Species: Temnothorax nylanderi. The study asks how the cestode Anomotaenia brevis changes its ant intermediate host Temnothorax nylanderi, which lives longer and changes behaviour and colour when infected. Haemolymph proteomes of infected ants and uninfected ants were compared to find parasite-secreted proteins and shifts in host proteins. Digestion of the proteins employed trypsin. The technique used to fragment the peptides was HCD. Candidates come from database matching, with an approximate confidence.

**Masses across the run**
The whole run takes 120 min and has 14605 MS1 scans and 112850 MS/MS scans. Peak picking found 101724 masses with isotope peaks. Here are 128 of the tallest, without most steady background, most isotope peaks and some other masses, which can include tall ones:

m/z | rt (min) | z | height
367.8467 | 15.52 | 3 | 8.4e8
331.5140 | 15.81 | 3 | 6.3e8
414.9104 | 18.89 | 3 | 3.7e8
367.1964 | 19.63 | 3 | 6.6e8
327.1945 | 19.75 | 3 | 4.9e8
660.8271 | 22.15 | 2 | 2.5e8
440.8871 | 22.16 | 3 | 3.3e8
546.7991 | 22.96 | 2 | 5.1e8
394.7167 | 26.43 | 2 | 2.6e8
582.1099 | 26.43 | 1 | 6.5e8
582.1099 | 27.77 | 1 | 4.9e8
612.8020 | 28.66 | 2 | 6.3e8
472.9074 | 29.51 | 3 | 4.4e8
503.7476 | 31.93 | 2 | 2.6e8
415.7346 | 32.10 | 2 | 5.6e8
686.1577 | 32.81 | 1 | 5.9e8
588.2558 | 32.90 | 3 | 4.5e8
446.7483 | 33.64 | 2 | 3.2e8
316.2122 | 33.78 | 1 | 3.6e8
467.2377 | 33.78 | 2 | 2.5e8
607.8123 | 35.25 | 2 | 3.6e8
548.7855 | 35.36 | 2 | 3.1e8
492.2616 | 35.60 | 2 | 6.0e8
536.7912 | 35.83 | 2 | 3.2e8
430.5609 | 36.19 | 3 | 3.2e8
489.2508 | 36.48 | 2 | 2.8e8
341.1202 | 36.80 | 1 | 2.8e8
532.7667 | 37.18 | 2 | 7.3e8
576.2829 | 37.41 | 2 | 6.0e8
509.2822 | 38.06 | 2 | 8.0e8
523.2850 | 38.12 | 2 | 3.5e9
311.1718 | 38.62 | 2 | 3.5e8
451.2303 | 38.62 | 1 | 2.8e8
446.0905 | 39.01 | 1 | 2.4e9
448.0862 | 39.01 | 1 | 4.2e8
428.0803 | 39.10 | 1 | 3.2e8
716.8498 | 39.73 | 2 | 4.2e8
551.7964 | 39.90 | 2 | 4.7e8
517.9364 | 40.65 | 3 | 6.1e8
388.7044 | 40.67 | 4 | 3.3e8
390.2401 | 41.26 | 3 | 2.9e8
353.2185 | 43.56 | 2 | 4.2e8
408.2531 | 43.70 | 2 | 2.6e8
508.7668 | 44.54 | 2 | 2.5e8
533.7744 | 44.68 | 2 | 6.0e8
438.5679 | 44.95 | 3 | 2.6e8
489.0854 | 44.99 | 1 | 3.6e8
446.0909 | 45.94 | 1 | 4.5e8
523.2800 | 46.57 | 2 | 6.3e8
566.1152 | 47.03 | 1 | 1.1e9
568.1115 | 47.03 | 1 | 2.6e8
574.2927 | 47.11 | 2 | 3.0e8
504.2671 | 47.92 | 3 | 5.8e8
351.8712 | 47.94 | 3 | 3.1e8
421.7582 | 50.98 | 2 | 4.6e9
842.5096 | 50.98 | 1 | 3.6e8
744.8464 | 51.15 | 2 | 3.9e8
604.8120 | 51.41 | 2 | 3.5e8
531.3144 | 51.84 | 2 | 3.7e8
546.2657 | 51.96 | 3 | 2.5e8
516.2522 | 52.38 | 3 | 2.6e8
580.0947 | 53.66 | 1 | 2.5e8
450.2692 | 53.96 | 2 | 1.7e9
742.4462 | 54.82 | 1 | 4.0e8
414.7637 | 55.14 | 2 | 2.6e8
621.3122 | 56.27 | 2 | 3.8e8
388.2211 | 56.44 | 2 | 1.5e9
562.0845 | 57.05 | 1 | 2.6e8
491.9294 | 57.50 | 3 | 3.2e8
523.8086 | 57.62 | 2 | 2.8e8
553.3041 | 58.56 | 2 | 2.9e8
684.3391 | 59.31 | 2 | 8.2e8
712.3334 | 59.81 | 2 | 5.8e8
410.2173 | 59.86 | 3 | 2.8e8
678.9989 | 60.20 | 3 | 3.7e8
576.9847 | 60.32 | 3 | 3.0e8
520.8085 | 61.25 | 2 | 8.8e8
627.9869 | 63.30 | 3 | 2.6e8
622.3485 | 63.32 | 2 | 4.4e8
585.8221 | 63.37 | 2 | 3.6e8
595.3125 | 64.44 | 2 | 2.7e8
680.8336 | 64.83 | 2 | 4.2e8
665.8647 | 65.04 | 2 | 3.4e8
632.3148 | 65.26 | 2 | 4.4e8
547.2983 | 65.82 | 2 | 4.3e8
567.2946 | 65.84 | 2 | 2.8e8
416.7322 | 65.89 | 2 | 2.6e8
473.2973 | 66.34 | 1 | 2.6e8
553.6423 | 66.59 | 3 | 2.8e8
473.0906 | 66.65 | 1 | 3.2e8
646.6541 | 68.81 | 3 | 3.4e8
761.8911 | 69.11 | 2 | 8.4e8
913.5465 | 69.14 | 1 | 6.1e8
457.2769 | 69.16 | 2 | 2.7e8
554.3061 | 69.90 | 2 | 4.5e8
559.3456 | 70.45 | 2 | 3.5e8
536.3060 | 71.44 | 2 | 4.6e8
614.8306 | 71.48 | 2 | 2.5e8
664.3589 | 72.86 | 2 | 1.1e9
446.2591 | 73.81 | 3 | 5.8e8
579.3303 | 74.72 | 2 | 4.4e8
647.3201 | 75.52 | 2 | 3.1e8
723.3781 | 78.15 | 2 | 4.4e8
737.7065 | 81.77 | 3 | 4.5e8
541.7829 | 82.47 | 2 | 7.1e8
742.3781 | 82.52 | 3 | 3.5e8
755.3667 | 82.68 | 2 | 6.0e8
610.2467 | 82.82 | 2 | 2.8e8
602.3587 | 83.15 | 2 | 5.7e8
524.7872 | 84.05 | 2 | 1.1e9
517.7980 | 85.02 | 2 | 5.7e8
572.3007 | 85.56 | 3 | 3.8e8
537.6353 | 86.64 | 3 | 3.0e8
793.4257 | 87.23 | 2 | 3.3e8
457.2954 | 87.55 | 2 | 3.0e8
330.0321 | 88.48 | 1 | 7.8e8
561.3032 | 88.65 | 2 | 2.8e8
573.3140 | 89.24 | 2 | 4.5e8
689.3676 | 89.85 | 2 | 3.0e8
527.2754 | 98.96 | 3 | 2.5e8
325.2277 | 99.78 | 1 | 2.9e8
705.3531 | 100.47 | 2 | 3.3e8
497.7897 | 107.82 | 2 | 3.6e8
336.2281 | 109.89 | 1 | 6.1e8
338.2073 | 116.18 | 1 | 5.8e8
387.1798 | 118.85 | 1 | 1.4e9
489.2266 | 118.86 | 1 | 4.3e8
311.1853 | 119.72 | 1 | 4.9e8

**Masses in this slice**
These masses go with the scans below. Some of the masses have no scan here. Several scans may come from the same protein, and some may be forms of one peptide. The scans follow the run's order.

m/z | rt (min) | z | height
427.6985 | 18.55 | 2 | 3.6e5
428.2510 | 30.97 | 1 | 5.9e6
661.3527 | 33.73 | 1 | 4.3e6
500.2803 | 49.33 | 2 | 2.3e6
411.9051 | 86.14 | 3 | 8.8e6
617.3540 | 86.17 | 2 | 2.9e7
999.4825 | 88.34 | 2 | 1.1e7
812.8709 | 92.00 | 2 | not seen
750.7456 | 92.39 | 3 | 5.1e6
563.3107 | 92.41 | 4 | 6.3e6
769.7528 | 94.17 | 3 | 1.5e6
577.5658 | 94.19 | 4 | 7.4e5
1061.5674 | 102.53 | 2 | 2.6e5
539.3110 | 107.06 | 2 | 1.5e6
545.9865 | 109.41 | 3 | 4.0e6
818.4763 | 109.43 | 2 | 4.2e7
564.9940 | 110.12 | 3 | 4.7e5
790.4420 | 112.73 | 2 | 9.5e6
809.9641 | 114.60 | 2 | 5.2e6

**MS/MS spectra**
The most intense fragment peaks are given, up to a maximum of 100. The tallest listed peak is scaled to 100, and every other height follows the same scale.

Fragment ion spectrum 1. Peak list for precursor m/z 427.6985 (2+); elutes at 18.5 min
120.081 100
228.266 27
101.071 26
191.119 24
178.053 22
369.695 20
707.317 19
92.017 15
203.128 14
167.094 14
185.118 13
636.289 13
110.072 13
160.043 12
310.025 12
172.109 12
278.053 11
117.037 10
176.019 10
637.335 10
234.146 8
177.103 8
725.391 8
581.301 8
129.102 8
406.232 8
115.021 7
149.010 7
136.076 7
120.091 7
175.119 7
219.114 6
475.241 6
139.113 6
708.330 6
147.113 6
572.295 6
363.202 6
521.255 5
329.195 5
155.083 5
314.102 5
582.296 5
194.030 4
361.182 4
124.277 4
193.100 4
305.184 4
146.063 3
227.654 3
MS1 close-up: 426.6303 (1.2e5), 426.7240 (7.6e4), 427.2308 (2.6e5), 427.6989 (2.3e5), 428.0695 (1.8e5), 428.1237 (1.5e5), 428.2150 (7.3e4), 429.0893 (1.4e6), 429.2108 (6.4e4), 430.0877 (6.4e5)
Ranked matches:
- FADDTASK, 99%
Fragment ions: immonium F (120.081); y(1)-H2O (129.102); y(1) (147.113); a(2) (191.119); b(2) (219.114); y(2) (234.146); y(3) (305.184); y(4) (406.232); y(5) (521.255); y(6) (636.289); y(7) (707.317)

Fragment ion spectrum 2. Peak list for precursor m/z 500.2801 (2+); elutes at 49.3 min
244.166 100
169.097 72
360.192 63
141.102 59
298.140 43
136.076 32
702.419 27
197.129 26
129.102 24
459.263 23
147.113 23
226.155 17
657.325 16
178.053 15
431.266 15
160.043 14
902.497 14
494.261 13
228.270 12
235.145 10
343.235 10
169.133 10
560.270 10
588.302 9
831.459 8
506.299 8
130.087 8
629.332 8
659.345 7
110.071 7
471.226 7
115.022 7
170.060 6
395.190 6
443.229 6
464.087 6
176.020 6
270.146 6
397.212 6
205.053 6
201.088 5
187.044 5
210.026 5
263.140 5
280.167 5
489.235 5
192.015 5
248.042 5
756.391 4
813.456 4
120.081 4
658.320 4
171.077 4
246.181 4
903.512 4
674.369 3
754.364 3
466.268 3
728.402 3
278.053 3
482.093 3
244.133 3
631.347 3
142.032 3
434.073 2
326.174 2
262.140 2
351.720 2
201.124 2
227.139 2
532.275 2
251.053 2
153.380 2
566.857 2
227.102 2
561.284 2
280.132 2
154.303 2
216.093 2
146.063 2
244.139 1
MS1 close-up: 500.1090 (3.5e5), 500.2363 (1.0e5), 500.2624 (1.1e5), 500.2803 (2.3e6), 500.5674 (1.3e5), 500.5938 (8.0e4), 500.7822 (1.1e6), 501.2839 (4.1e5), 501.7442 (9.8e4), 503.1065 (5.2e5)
Ranked matches:
- PAEPVYVPK, 99%
Fragment ions: y(1)-H2O (129.102); y(1)-NH3 (130.087); immonium Y (136.076); a(2) (141.102); y(1) (147.113); b(2) (169.097); internal PV-CO (169.133); internal PV (197.129); internal AE (201.088); y(2)-H2O (226.155); internal EP (227.102); y(2)-NH3 (227.139); internal VY-CO (235.145); y(2) (244.166); internal VY (263.140); a(3) (270.146); b(3)-H2O (280.132); b(3) (298.140); y(3) (343.235); internal PVY (360.192); b(4) (395.190); internal PVYV (459.263); a(5) (466.268); internal EPVY (489.235); b(5) (494.261); y(4) (506.299); a(6) (629.332); b(6) (657.325); y(6) (702.419); a(7) (728.402); b(7) (756.391); y(7)-H2O (813.456); y(7) (831.459); y(8) (902.497)

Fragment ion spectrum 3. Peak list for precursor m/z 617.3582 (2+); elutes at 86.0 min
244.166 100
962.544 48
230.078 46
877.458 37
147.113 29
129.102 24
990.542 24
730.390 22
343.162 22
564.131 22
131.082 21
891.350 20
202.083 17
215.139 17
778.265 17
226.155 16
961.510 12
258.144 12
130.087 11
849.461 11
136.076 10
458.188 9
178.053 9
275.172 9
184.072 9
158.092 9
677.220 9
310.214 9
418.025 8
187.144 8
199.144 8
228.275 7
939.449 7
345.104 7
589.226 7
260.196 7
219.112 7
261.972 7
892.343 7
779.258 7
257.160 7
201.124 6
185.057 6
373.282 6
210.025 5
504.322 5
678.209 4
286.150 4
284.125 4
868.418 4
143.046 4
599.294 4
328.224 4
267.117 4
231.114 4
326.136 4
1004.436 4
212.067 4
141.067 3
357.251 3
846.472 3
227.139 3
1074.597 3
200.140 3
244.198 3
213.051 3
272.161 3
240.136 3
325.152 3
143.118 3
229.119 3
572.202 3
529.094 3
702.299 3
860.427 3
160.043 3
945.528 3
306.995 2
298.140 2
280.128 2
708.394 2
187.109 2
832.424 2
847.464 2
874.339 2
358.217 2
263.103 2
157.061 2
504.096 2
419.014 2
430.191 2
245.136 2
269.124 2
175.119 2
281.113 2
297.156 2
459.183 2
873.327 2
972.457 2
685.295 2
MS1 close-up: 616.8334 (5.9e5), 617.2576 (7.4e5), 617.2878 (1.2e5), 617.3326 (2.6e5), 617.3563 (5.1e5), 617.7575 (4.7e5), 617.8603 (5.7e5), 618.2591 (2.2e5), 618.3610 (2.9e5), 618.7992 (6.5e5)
Ranked matches:
- REPFSLFIPK, 90%
Fragment ions: y(1)-H2O (129.102); y(1)-NH3 (130.087); y(1) (147.113); y(2)-H2O (226.155); y(2)-NH3 (227.139); y(2) (244.166); b(2)-NH3 (269.124); b(2) (286.150); y(3) (357.251); y(4) (504.322); b(5)-H2O (599.294); b(6) (730.390); a(7) (849.461); b(7)-NH3 (860.427); b(7) (877.458); a(8) (962.544); b(8) (990.542)

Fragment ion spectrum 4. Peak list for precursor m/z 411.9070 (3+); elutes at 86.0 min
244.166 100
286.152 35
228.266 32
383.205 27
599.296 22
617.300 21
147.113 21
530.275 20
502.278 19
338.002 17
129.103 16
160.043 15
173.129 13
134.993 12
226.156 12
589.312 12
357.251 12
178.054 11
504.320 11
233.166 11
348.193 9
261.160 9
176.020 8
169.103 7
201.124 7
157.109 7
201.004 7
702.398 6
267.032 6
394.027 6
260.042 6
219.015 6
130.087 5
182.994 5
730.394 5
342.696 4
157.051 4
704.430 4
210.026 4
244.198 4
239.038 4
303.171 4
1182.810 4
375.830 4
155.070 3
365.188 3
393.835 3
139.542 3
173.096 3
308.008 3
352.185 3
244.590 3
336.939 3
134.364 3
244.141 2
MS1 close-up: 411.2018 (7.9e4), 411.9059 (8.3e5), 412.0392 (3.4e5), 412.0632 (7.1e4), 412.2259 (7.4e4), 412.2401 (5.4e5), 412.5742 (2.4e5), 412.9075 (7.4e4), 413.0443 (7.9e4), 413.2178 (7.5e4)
Same neutral mass as scan 3, in a different charge state and at about the same time. The peaks in common include scan 3's b(2), b(6), y(1), y(2), y(3) and y(4).
Ranked matches:
- REPFSLFIPK, 99%
Fragment ions: y(1)-H2O (129.103); y(1)-NH3 (130.087); y(1) (147.113); internal SL-CO (173.129); internal SL (201.124); y(2)-H2O (226.156); internal LF-CO (233.166); y(2) (244.166); internal LF (261.160); b(2) (286.152); internal FSL (348.193); y(3) (357.251); b(3) (383.205); a(4) (502.278); y(4) (504.320); b(4) (530.275); a(5) (589.312); b(5)-H2O (599.296); b(5) (617.300); a(6) (702.398); y(6) (704.430); b(6) (730.394)

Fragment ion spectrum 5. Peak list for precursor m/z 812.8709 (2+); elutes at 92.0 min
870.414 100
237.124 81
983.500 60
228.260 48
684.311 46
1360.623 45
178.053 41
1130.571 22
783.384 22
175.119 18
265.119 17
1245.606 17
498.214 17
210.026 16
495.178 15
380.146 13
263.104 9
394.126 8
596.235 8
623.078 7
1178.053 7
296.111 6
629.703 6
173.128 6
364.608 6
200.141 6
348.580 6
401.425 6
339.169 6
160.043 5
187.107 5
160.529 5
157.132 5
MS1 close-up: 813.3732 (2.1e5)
Ranked matches:
- TYDDFLSVSVYC[Carbamidomethyl]R, 99%
Fragment ions: y(1) (175.119); internal SV (187.107); a(2) (237.124); internal DF (263.104); b(2) (265.119); b(3) (380.146); internal YDD (394.126); b(4) (495.178); y(3) (498.214); y(5) (684.311); y(6) (783.384); y(7) (870.414); y(8) (983.500); y(9) (1130.571); y(10) (1245.606); y(11) (1360.623)

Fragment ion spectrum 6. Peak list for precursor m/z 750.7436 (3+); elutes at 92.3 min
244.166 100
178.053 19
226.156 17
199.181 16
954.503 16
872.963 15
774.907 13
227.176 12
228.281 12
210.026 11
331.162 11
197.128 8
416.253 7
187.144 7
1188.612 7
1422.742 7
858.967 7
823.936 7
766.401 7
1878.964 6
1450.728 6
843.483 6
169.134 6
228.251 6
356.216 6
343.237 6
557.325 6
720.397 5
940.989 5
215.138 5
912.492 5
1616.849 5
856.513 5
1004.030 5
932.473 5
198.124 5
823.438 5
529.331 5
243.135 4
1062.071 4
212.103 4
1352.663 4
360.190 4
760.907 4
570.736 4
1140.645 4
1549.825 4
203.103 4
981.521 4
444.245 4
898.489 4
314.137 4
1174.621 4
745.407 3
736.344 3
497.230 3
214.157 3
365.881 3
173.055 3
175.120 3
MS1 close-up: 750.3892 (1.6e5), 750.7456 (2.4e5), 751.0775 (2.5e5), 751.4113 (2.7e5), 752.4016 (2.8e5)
Ranked matches:
- KSDILYLFDRPAEPVYVPK, 99%
Fragment ions: internal PV-CO (169.134); internal PV (197.128); b(2)-H2O (198.124); internal IL-CO (199.181); y(2)-H2O (226.156); internal IL (227.176); y(2) (244.166); b(3)-NH3 (314.137); b(3) (331.162); y(3) (343.237); internal PVY (360.190); a(4) (416.253); b(4) (444.245); a(5) (529.331); b(5) (557.325); b(6) (720.397); b(13)-NH3^2 (766.401); b(13)^2 (774.907); b(14)^2 (823.438); b(14)^2 13C (823.936); b(15)^2 (872.963); b(16)^2 (954.503); y(9)-H2O (981.521); b(17)^2 (1004.030)

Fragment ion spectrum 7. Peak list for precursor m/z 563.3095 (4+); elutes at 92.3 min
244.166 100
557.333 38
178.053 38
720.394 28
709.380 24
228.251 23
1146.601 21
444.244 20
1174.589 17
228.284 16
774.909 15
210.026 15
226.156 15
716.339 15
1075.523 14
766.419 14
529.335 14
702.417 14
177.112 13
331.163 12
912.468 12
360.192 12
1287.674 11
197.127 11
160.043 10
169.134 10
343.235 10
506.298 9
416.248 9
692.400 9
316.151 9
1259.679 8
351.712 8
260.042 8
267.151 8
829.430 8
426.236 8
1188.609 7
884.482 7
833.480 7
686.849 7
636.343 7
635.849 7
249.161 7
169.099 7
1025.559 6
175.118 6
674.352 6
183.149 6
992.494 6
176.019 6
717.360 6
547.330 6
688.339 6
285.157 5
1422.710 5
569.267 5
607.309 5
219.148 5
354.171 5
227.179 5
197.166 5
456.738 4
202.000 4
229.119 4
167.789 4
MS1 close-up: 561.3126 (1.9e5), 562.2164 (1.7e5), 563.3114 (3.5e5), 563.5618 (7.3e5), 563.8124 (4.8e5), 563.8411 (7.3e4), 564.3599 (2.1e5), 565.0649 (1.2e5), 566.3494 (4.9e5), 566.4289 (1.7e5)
Same neutral mass as scan 6, at another charge and at about the same time. The peaks in common include that scan's b(3), b(4), b(5), b(6), b(13)^2, y(2) and y(3).
Ranked matches:
- KSDILYLFDRPAEPVYVPK, 99%
Fragment ions: y(2)-H2O (226.156); y(2) (244.166); internal SDI (316.151); b(3) (331.163); y(3) (343.235); y(6)^2 (351.712); internal PVY (360.192); a(4) (416.248); b(4)-H2O (426.236); b(4) (444.244); y(4) (506.298); a(5) (529.335); b(5) (557.333); y(11)^2 (635.849); a(6) (692.400); y(6) (702.417); y(12)^2 (709.380); b(6) (720.394); b(13)^2 (774.909); b(7) (833.480); y(8)-H2O (884.482)

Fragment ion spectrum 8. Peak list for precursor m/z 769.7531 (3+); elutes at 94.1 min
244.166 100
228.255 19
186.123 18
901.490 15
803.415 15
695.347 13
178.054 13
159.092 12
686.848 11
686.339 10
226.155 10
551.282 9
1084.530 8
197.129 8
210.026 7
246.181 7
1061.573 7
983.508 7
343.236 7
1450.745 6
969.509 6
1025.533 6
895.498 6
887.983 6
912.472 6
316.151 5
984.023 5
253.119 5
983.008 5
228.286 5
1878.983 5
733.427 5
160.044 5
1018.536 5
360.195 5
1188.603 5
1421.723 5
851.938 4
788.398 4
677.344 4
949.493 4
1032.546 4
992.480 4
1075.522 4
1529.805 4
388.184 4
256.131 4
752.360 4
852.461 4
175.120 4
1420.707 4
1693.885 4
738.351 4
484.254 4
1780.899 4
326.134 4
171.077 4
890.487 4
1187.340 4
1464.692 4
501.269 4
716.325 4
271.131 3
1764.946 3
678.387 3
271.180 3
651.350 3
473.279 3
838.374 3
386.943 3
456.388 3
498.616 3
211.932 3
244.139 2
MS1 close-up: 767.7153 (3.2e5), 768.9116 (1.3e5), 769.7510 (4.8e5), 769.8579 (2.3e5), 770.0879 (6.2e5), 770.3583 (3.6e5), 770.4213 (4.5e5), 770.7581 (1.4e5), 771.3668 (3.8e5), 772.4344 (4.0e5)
Ranked matches:
- K[Carbamidomethyl]SDILYLFDRPAEPVYVPK, 50%
- [Carbamidomethyl]-KSDILYLFDRPAEPVYVPK, 40%
Fragment ions, taking the likeliest candidate: y(2)-H2O (226.155); y(2) (244.166); b(2)-NH3 (256.131); internal SDI (316.151); y(3) (343.236); internal PVY (360.195); b(3) (388.184); b(4) (501.269); b(13)^2 (803.415); b(14)^2 (851.938); b(7) (890.487); b(15)^2 (901.490); b(16)^2 (983.008); b(16)^2 13C (983.508); b(17)^2 (1032.546); y(18)^2 (1061.573); y(14) (1693.885)

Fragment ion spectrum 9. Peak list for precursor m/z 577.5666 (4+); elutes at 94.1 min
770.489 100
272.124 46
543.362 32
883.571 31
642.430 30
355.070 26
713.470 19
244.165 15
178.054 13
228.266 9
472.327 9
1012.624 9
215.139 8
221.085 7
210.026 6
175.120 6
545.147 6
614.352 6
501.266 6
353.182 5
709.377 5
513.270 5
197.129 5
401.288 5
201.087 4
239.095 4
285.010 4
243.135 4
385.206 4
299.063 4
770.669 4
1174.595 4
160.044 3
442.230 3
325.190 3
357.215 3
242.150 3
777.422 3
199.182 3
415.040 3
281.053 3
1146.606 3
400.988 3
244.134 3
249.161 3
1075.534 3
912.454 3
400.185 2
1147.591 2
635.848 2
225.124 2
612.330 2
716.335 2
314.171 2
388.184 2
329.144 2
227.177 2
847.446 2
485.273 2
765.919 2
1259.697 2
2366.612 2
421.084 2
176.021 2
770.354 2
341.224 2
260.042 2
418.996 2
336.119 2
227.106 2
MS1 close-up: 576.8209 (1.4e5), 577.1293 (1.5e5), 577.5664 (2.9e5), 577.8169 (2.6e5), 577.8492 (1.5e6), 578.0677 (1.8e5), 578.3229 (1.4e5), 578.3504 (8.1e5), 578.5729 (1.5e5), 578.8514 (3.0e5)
Ranked matches:
- [Carbamidomethyl]-KSDILYLFDRPAEPVYVPK, 25%
- KSD[Carbamidomethyl]ILYLFDRPAEPVYVPK, 10%
- K[Carbamidomethyl]SDILYLFDRPAEPVYVPK, 5%
Fragment ions, taking the likeliest candidate: y(2) (244.165); b(3) (388.184); b(4) (501.266); b(5) (614.352); y(11)^2 (635.848); y(12)^2 (709.377); y(13)^2 (765.919); b(6) (777.422); y(14)^2 (847.446)

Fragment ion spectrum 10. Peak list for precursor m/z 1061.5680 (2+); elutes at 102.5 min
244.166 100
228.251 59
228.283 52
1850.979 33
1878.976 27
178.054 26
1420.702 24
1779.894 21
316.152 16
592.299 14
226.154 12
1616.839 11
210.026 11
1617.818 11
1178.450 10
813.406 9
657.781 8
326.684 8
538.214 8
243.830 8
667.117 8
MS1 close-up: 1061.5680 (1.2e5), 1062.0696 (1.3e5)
Relative to scan 7, this peptide measures about 128.09 Da lighter. Shared peaks include that scan's y(2). Shifted by that mass: scan 7's b(4) to 316.152 (b(3) here), b(6) to 592.299 (b(5) here).
Ranked matches:
- SDILYLFDRPAEPVYVPK, 90%
Fragment ions: y(2)-H2O (226.154); y(2) (244.166); b(3) (316.152); b(5) (592.299); b(12) (1420.702); b(14) (1616.839); b(15) (1779.894); a(16) (1850.979); b(16) (1878.976)

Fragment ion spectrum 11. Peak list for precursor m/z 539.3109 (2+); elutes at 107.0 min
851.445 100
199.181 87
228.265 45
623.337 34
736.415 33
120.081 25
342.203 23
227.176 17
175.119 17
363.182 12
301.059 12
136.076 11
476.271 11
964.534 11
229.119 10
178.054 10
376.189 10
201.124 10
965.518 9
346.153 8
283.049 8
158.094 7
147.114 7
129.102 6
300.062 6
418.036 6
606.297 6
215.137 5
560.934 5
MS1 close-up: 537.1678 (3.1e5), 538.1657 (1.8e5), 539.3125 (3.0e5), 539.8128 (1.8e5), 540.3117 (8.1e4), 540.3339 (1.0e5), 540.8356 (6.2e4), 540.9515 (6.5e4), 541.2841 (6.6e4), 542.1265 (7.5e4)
Ranked matches:
- LIDIFLGMR, 99%
Fragment ions: immonium F (120.081); y(1)-NH3 (158.094); y(1) (175.119); a(2) (199.181); internal ID-CO (201.124); b(2) (227.176); internal ID (229.119); b(3) (342.203); y(3)-NH3 (346.153); y(3) (363.182); internal DIF (376.189); y(4) (476.271); y(5) (623.337); y(6) (736.415); y(7) (851.445); y(8) (964.534)

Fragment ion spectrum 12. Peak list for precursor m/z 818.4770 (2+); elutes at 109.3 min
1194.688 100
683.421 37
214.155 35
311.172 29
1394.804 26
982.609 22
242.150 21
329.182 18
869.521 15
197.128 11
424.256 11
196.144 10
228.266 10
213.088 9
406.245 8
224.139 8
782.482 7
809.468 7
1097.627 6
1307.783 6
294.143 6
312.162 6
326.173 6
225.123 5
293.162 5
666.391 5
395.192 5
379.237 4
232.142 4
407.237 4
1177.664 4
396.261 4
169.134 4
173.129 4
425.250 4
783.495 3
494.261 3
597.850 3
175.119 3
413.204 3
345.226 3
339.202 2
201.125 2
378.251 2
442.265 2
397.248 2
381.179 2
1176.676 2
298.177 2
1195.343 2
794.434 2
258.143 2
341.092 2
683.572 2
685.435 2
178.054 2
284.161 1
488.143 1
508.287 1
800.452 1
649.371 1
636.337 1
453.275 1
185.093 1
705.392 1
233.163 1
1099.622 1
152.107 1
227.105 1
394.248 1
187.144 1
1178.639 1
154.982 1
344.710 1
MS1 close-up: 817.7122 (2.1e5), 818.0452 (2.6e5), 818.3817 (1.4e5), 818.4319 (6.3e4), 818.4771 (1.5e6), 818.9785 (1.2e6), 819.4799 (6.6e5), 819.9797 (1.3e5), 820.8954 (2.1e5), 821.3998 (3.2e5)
Ranked matches:
- QISLPDLSVPLQLGR, 99%
Fragment ions: internal VP-CO (169.134); internal IS-CO (173.129); y(1) (175.119); internal PD-CO (185.093); internal VP (197.128); internal IS (201.125); internal PD (213.088); a(2) (214.155); b(2)-H2O (224.139); b(2)-NH3 (225.123); y(2) (232.142); b(2) (242.150); internal SVP (284.161); internal SLP (298.177); b(3)-H2O (311.172); internal LPD (326.173); b(3) (329.182); internal PLQ (339.202); y(3) (345.226); internal LSVP (397.248); internal SLPD (413.204); b(4)-H2O (424.256); b(4) (442.265); y(11)^2 (597.850); b(6)-H2O (636.337); y(6)-NH3 (666.391); y(6) (683.421); y(7) (782.482); p-H2O^2 (809.468); y(8) (869.521); y(9) (982.609); y(10) (1097.627); y(11)-H2O (1176.676); y(11)-NH3 (1177.664); y(11) (1194.688); y(12) (1307.783); y(13) (1394.804)

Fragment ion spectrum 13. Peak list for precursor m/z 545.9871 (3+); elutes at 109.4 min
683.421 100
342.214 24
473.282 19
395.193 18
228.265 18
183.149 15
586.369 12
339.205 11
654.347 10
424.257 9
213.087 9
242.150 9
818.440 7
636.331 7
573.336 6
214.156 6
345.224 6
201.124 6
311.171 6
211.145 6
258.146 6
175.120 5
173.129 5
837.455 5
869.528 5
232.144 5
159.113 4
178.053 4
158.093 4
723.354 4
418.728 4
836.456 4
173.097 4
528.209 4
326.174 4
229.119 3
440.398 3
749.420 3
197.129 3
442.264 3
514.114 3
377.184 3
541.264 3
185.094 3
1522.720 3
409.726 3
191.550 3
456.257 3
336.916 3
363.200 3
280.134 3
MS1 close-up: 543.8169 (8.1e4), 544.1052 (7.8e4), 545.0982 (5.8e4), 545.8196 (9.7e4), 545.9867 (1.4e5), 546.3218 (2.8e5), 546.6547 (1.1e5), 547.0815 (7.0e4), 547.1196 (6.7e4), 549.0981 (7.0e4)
The same neutral mass as scan 12, at another charge and at about the same time. Shared peaks include scan 12's b(2), b(4), y(1), y(2), y(3), y(6) and y(8).
Ranked matches:
- QISLPDLSVPLQLGR, 99%
Fragment ions: y(1)-NH3 (158.093); internal IS-CO (173.129); y(1) (175.120); internal LP-CO (183.149); internal PD-CO (185.094); internal VP (197.129); internal IS (201.124); internal LP (211.145); internal PD (213.087); a(2) (214.156); internal DL (229.119); y(2) (232.144); b(2) (242.150); b(3)-H2O (311.171); internal LPD (326.174); internal PLQ (339.205); y(6)^2 (342.214); y(3) (345.224); b(4)-H2O (424.257); b(4) (442.264); y(4)-NH3 (456.257); y(4) (473.282); y(5) (586.369); b(6)-H2O (636.331); b(6) (654.347); y(6) (683.421); b(7)-H2O (749.420); b(8)-H2O (836.456); y(8) (869.528)

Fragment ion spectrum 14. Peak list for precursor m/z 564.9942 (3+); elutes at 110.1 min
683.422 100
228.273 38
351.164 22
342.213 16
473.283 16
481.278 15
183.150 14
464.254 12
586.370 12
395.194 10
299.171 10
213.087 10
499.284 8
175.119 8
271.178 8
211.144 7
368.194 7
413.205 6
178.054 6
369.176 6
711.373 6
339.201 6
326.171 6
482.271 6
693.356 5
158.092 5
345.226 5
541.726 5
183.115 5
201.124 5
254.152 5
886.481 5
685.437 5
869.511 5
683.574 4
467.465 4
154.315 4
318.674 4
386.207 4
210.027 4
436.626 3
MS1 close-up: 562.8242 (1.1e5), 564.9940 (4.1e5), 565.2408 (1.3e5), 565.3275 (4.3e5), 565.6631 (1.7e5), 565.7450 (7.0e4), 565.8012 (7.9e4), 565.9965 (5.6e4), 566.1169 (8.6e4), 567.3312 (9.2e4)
Compared with scan 13, the neutral mass is about 57.02 Da heavier. The peaks in common include that scan's y(1), y(3), y(4), y(5), y(6), y(6)^2 and y(8). Moved by the same mass: scan 13's b(2) to 299.171, b(4) to 499.284, b(6) to 711.373.
Ranked matches:
- [Carbamidomethyl]-QISLPDLSVPLQLGR, 75%
Fragment ions: a(1) (158.092); y(1) (175.119); internal IS-H2O (183.115); internal LP-CO (183.150); internal IS (201.124); internal LP (211.144); internal PD (213.087); a(2) (271.178); b(2) (299.171); internal LPD (326.171); internal PLQ (339.201); y(6)^2 (342.213); y(3) (345.226); b(3)-H2O (368.194); b(3)-NH3 (369.176); b(3) (386.207); internal SLPD (413.205); y(4) (473.283); b(4)-H2O (481.278); b(4) (499.284); y(5) (586.370); y(6) (683.422); b(6)-H2O (693.356); b(6) (711.373); y(8) (869.511)

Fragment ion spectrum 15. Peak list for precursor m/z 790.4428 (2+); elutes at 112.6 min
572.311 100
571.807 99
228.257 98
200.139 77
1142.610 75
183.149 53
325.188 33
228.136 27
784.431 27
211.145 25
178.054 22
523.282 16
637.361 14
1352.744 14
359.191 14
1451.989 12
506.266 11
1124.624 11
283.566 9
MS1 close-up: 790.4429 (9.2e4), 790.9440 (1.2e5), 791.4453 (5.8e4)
Ranked matches:
- NLPIPPLSEIFPDK, 90%
Fragment ions: internal LP-CO (183.149); a(2) (200.139); internal LP (211.145); b(2) (228.136); b(3) (325.188); y(3) (359.191); y(4) (506.266); y(9)^2 (523.282); y(10)^2 (571.807); y(10)^2 13C (572.311); y(10) (1142.610); y(12) (1352.744)

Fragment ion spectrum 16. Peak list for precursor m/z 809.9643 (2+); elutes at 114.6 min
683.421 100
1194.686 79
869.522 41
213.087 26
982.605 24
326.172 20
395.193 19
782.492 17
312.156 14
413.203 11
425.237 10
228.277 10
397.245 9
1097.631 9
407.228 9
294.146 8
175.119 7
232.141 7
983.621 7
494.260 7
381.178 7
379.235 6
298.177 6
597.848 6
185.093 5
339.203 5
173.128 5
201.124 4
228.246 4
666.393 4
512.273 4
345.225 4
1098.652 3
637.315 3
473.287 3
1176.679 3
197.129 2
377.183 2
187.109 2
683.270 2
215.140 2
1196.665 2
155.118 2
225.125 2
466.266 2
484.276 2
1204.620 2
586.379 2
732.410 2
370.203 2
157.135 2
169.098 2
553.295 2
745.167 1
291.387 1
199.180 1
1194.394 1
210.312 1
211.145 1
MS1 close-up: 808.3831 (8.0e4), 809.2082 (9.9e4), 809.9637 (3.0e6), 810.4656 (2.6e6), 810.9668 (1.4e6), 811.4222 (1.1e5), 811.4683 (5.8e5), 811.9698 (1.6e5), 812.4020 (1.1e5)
Against scan 12, this peptide measures about 17.03 Da lighter. The peaks in common include scan 12's y(3), y(6), y(7), y(8), y(9), y(10), y(11) and y(11)^2. Shifted by that mass: that scan's b(2) to 225.125, b(3) to 312.156, b(4) to 425.237.
Ranked matches:
- [Gln->pyro-Glu]-QISLPDLSVPLQLGR, 99%
Fragment ions: internal SV-H2O (169.098); internal IS-CO (173.128); y(1) (175.119); internal PD-CO (185.093); internal SV (187.109); a(2) (197.129); internal IS (201.124); internal LP (211.145); internal PD (213.087); b(2) (225.125); y(2) (232.141); b(3)-H2O (294.146); internal SLP (298.177); b(3) (312.156); internal LPD (326.172); internal PLQ (339.203); y(3) (345.225); a(4) (397.245); b(4)-H2O (407.228); internal SLPD (413.203); b(4) (425.237); y(4) (473.287); internal PDLSV (512.273); y(11)^2 (597.848); b(6) (637.315); y(6)-NH3 (666.393); y(6) (683.421); y(7) (782.492); y(8) (869.522); y(9) (982.605); y(10) (1097.631); y(11)-H2O (1176.679); y(11) (1194.686)

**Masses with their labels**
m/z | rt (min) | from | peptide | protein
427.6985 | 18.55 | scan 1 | FADDTASK | Phenoloxidase subunit A3 (A0A4S2KZU4)
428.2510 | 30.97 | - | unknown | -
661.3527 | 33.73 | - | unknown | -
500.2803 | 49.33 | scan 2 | PAEPVYVPK | Phenoloxidase subunit A3 (A0A4S2KZU4)
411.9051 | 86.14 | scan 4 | REPFSLFIPK | Phenoloxidase subunit A3 (A0A4S2KZU4)
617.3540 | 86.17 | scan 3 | REPFSLFIPK | Phenoloxidase subunit A3 (A0A4S2KZU4)
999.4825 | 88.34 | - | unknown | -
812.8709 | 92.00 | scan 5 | TYDDFLSVSVYC[Carbamidomethyl]R | Phenoloxidase subunit A3 (A0A4S2KZU4)
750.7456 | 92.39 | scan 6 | KSDILYLFDRPAEPVYVPK | Phenoloxidase subunit A3 (A0A4S2KZU4)
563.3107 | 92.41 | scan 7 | KSDILYLFDRPAEPVYVPK | Phenoloxidase subunit A3 (A0A4S2KZU4)
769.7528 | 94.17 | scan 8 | K[Carbamidomethyl]SDILYLFDRPAEPVYVPK (site uncertain) | Phenoloxidase subunit A3 (A0A4S2KZU4)
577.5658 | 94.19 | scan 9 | [Carbamidomethyl]-KSDILYLFDRPAEPVYVPK (only a guess) | Phenoloxidase subunit A3 (A0A4S2KZU4), if the peptide is right
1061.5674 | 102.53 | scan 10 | SDILYLFDRPAEPVYVPK | Phenoloxidase subunit A3 (A0A4S2KZU4)
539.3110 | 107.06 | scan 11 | LIDIFLGMR | Phenoloxidase subunit A3 (A0A4S2KZU4)
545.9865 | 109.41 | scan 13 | QISLPDLSVPLQLGR | Phenoloxidase subunit A3 (A0A4S2KZU4)
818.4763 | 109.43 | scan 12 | QISLPDLSVPLQLGR | Phenoloxidase subunit A3 (A0A4S2KZU4)
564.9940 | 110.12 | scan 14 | [Carbamidomethyl]-QISLPDLSVPLQLGR (uncertain) | Phenoloxidase subunit A3 (A0A4S2KZU4), if the peptide is right
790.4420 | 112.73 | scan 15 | NLPIPPLSEIFPDK | Phenoloxidase subunit A3 (A0A4S2KZU4)
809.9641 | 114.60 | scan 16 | [Gln->pyro-Glu]-QISLPDLSVPLQLGR | Phenoloxidase subunit A3 (A0A4S2KZU4)

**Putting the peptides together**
- Scans 1, 2, 3, 4, 5, 6, 7, 8, 10, 11, 12, 13, 15 and 16: 9 peptides of Phenoloxidase subunit A3 (DBV15_08372, A0A4S2KZU4, Temnothorax longispinosus). These scans cover residues 352-370, 399-406, 411-435, 443-464 and 488-501 of its 1041 residues. Scans 9 and 14 may belong here too.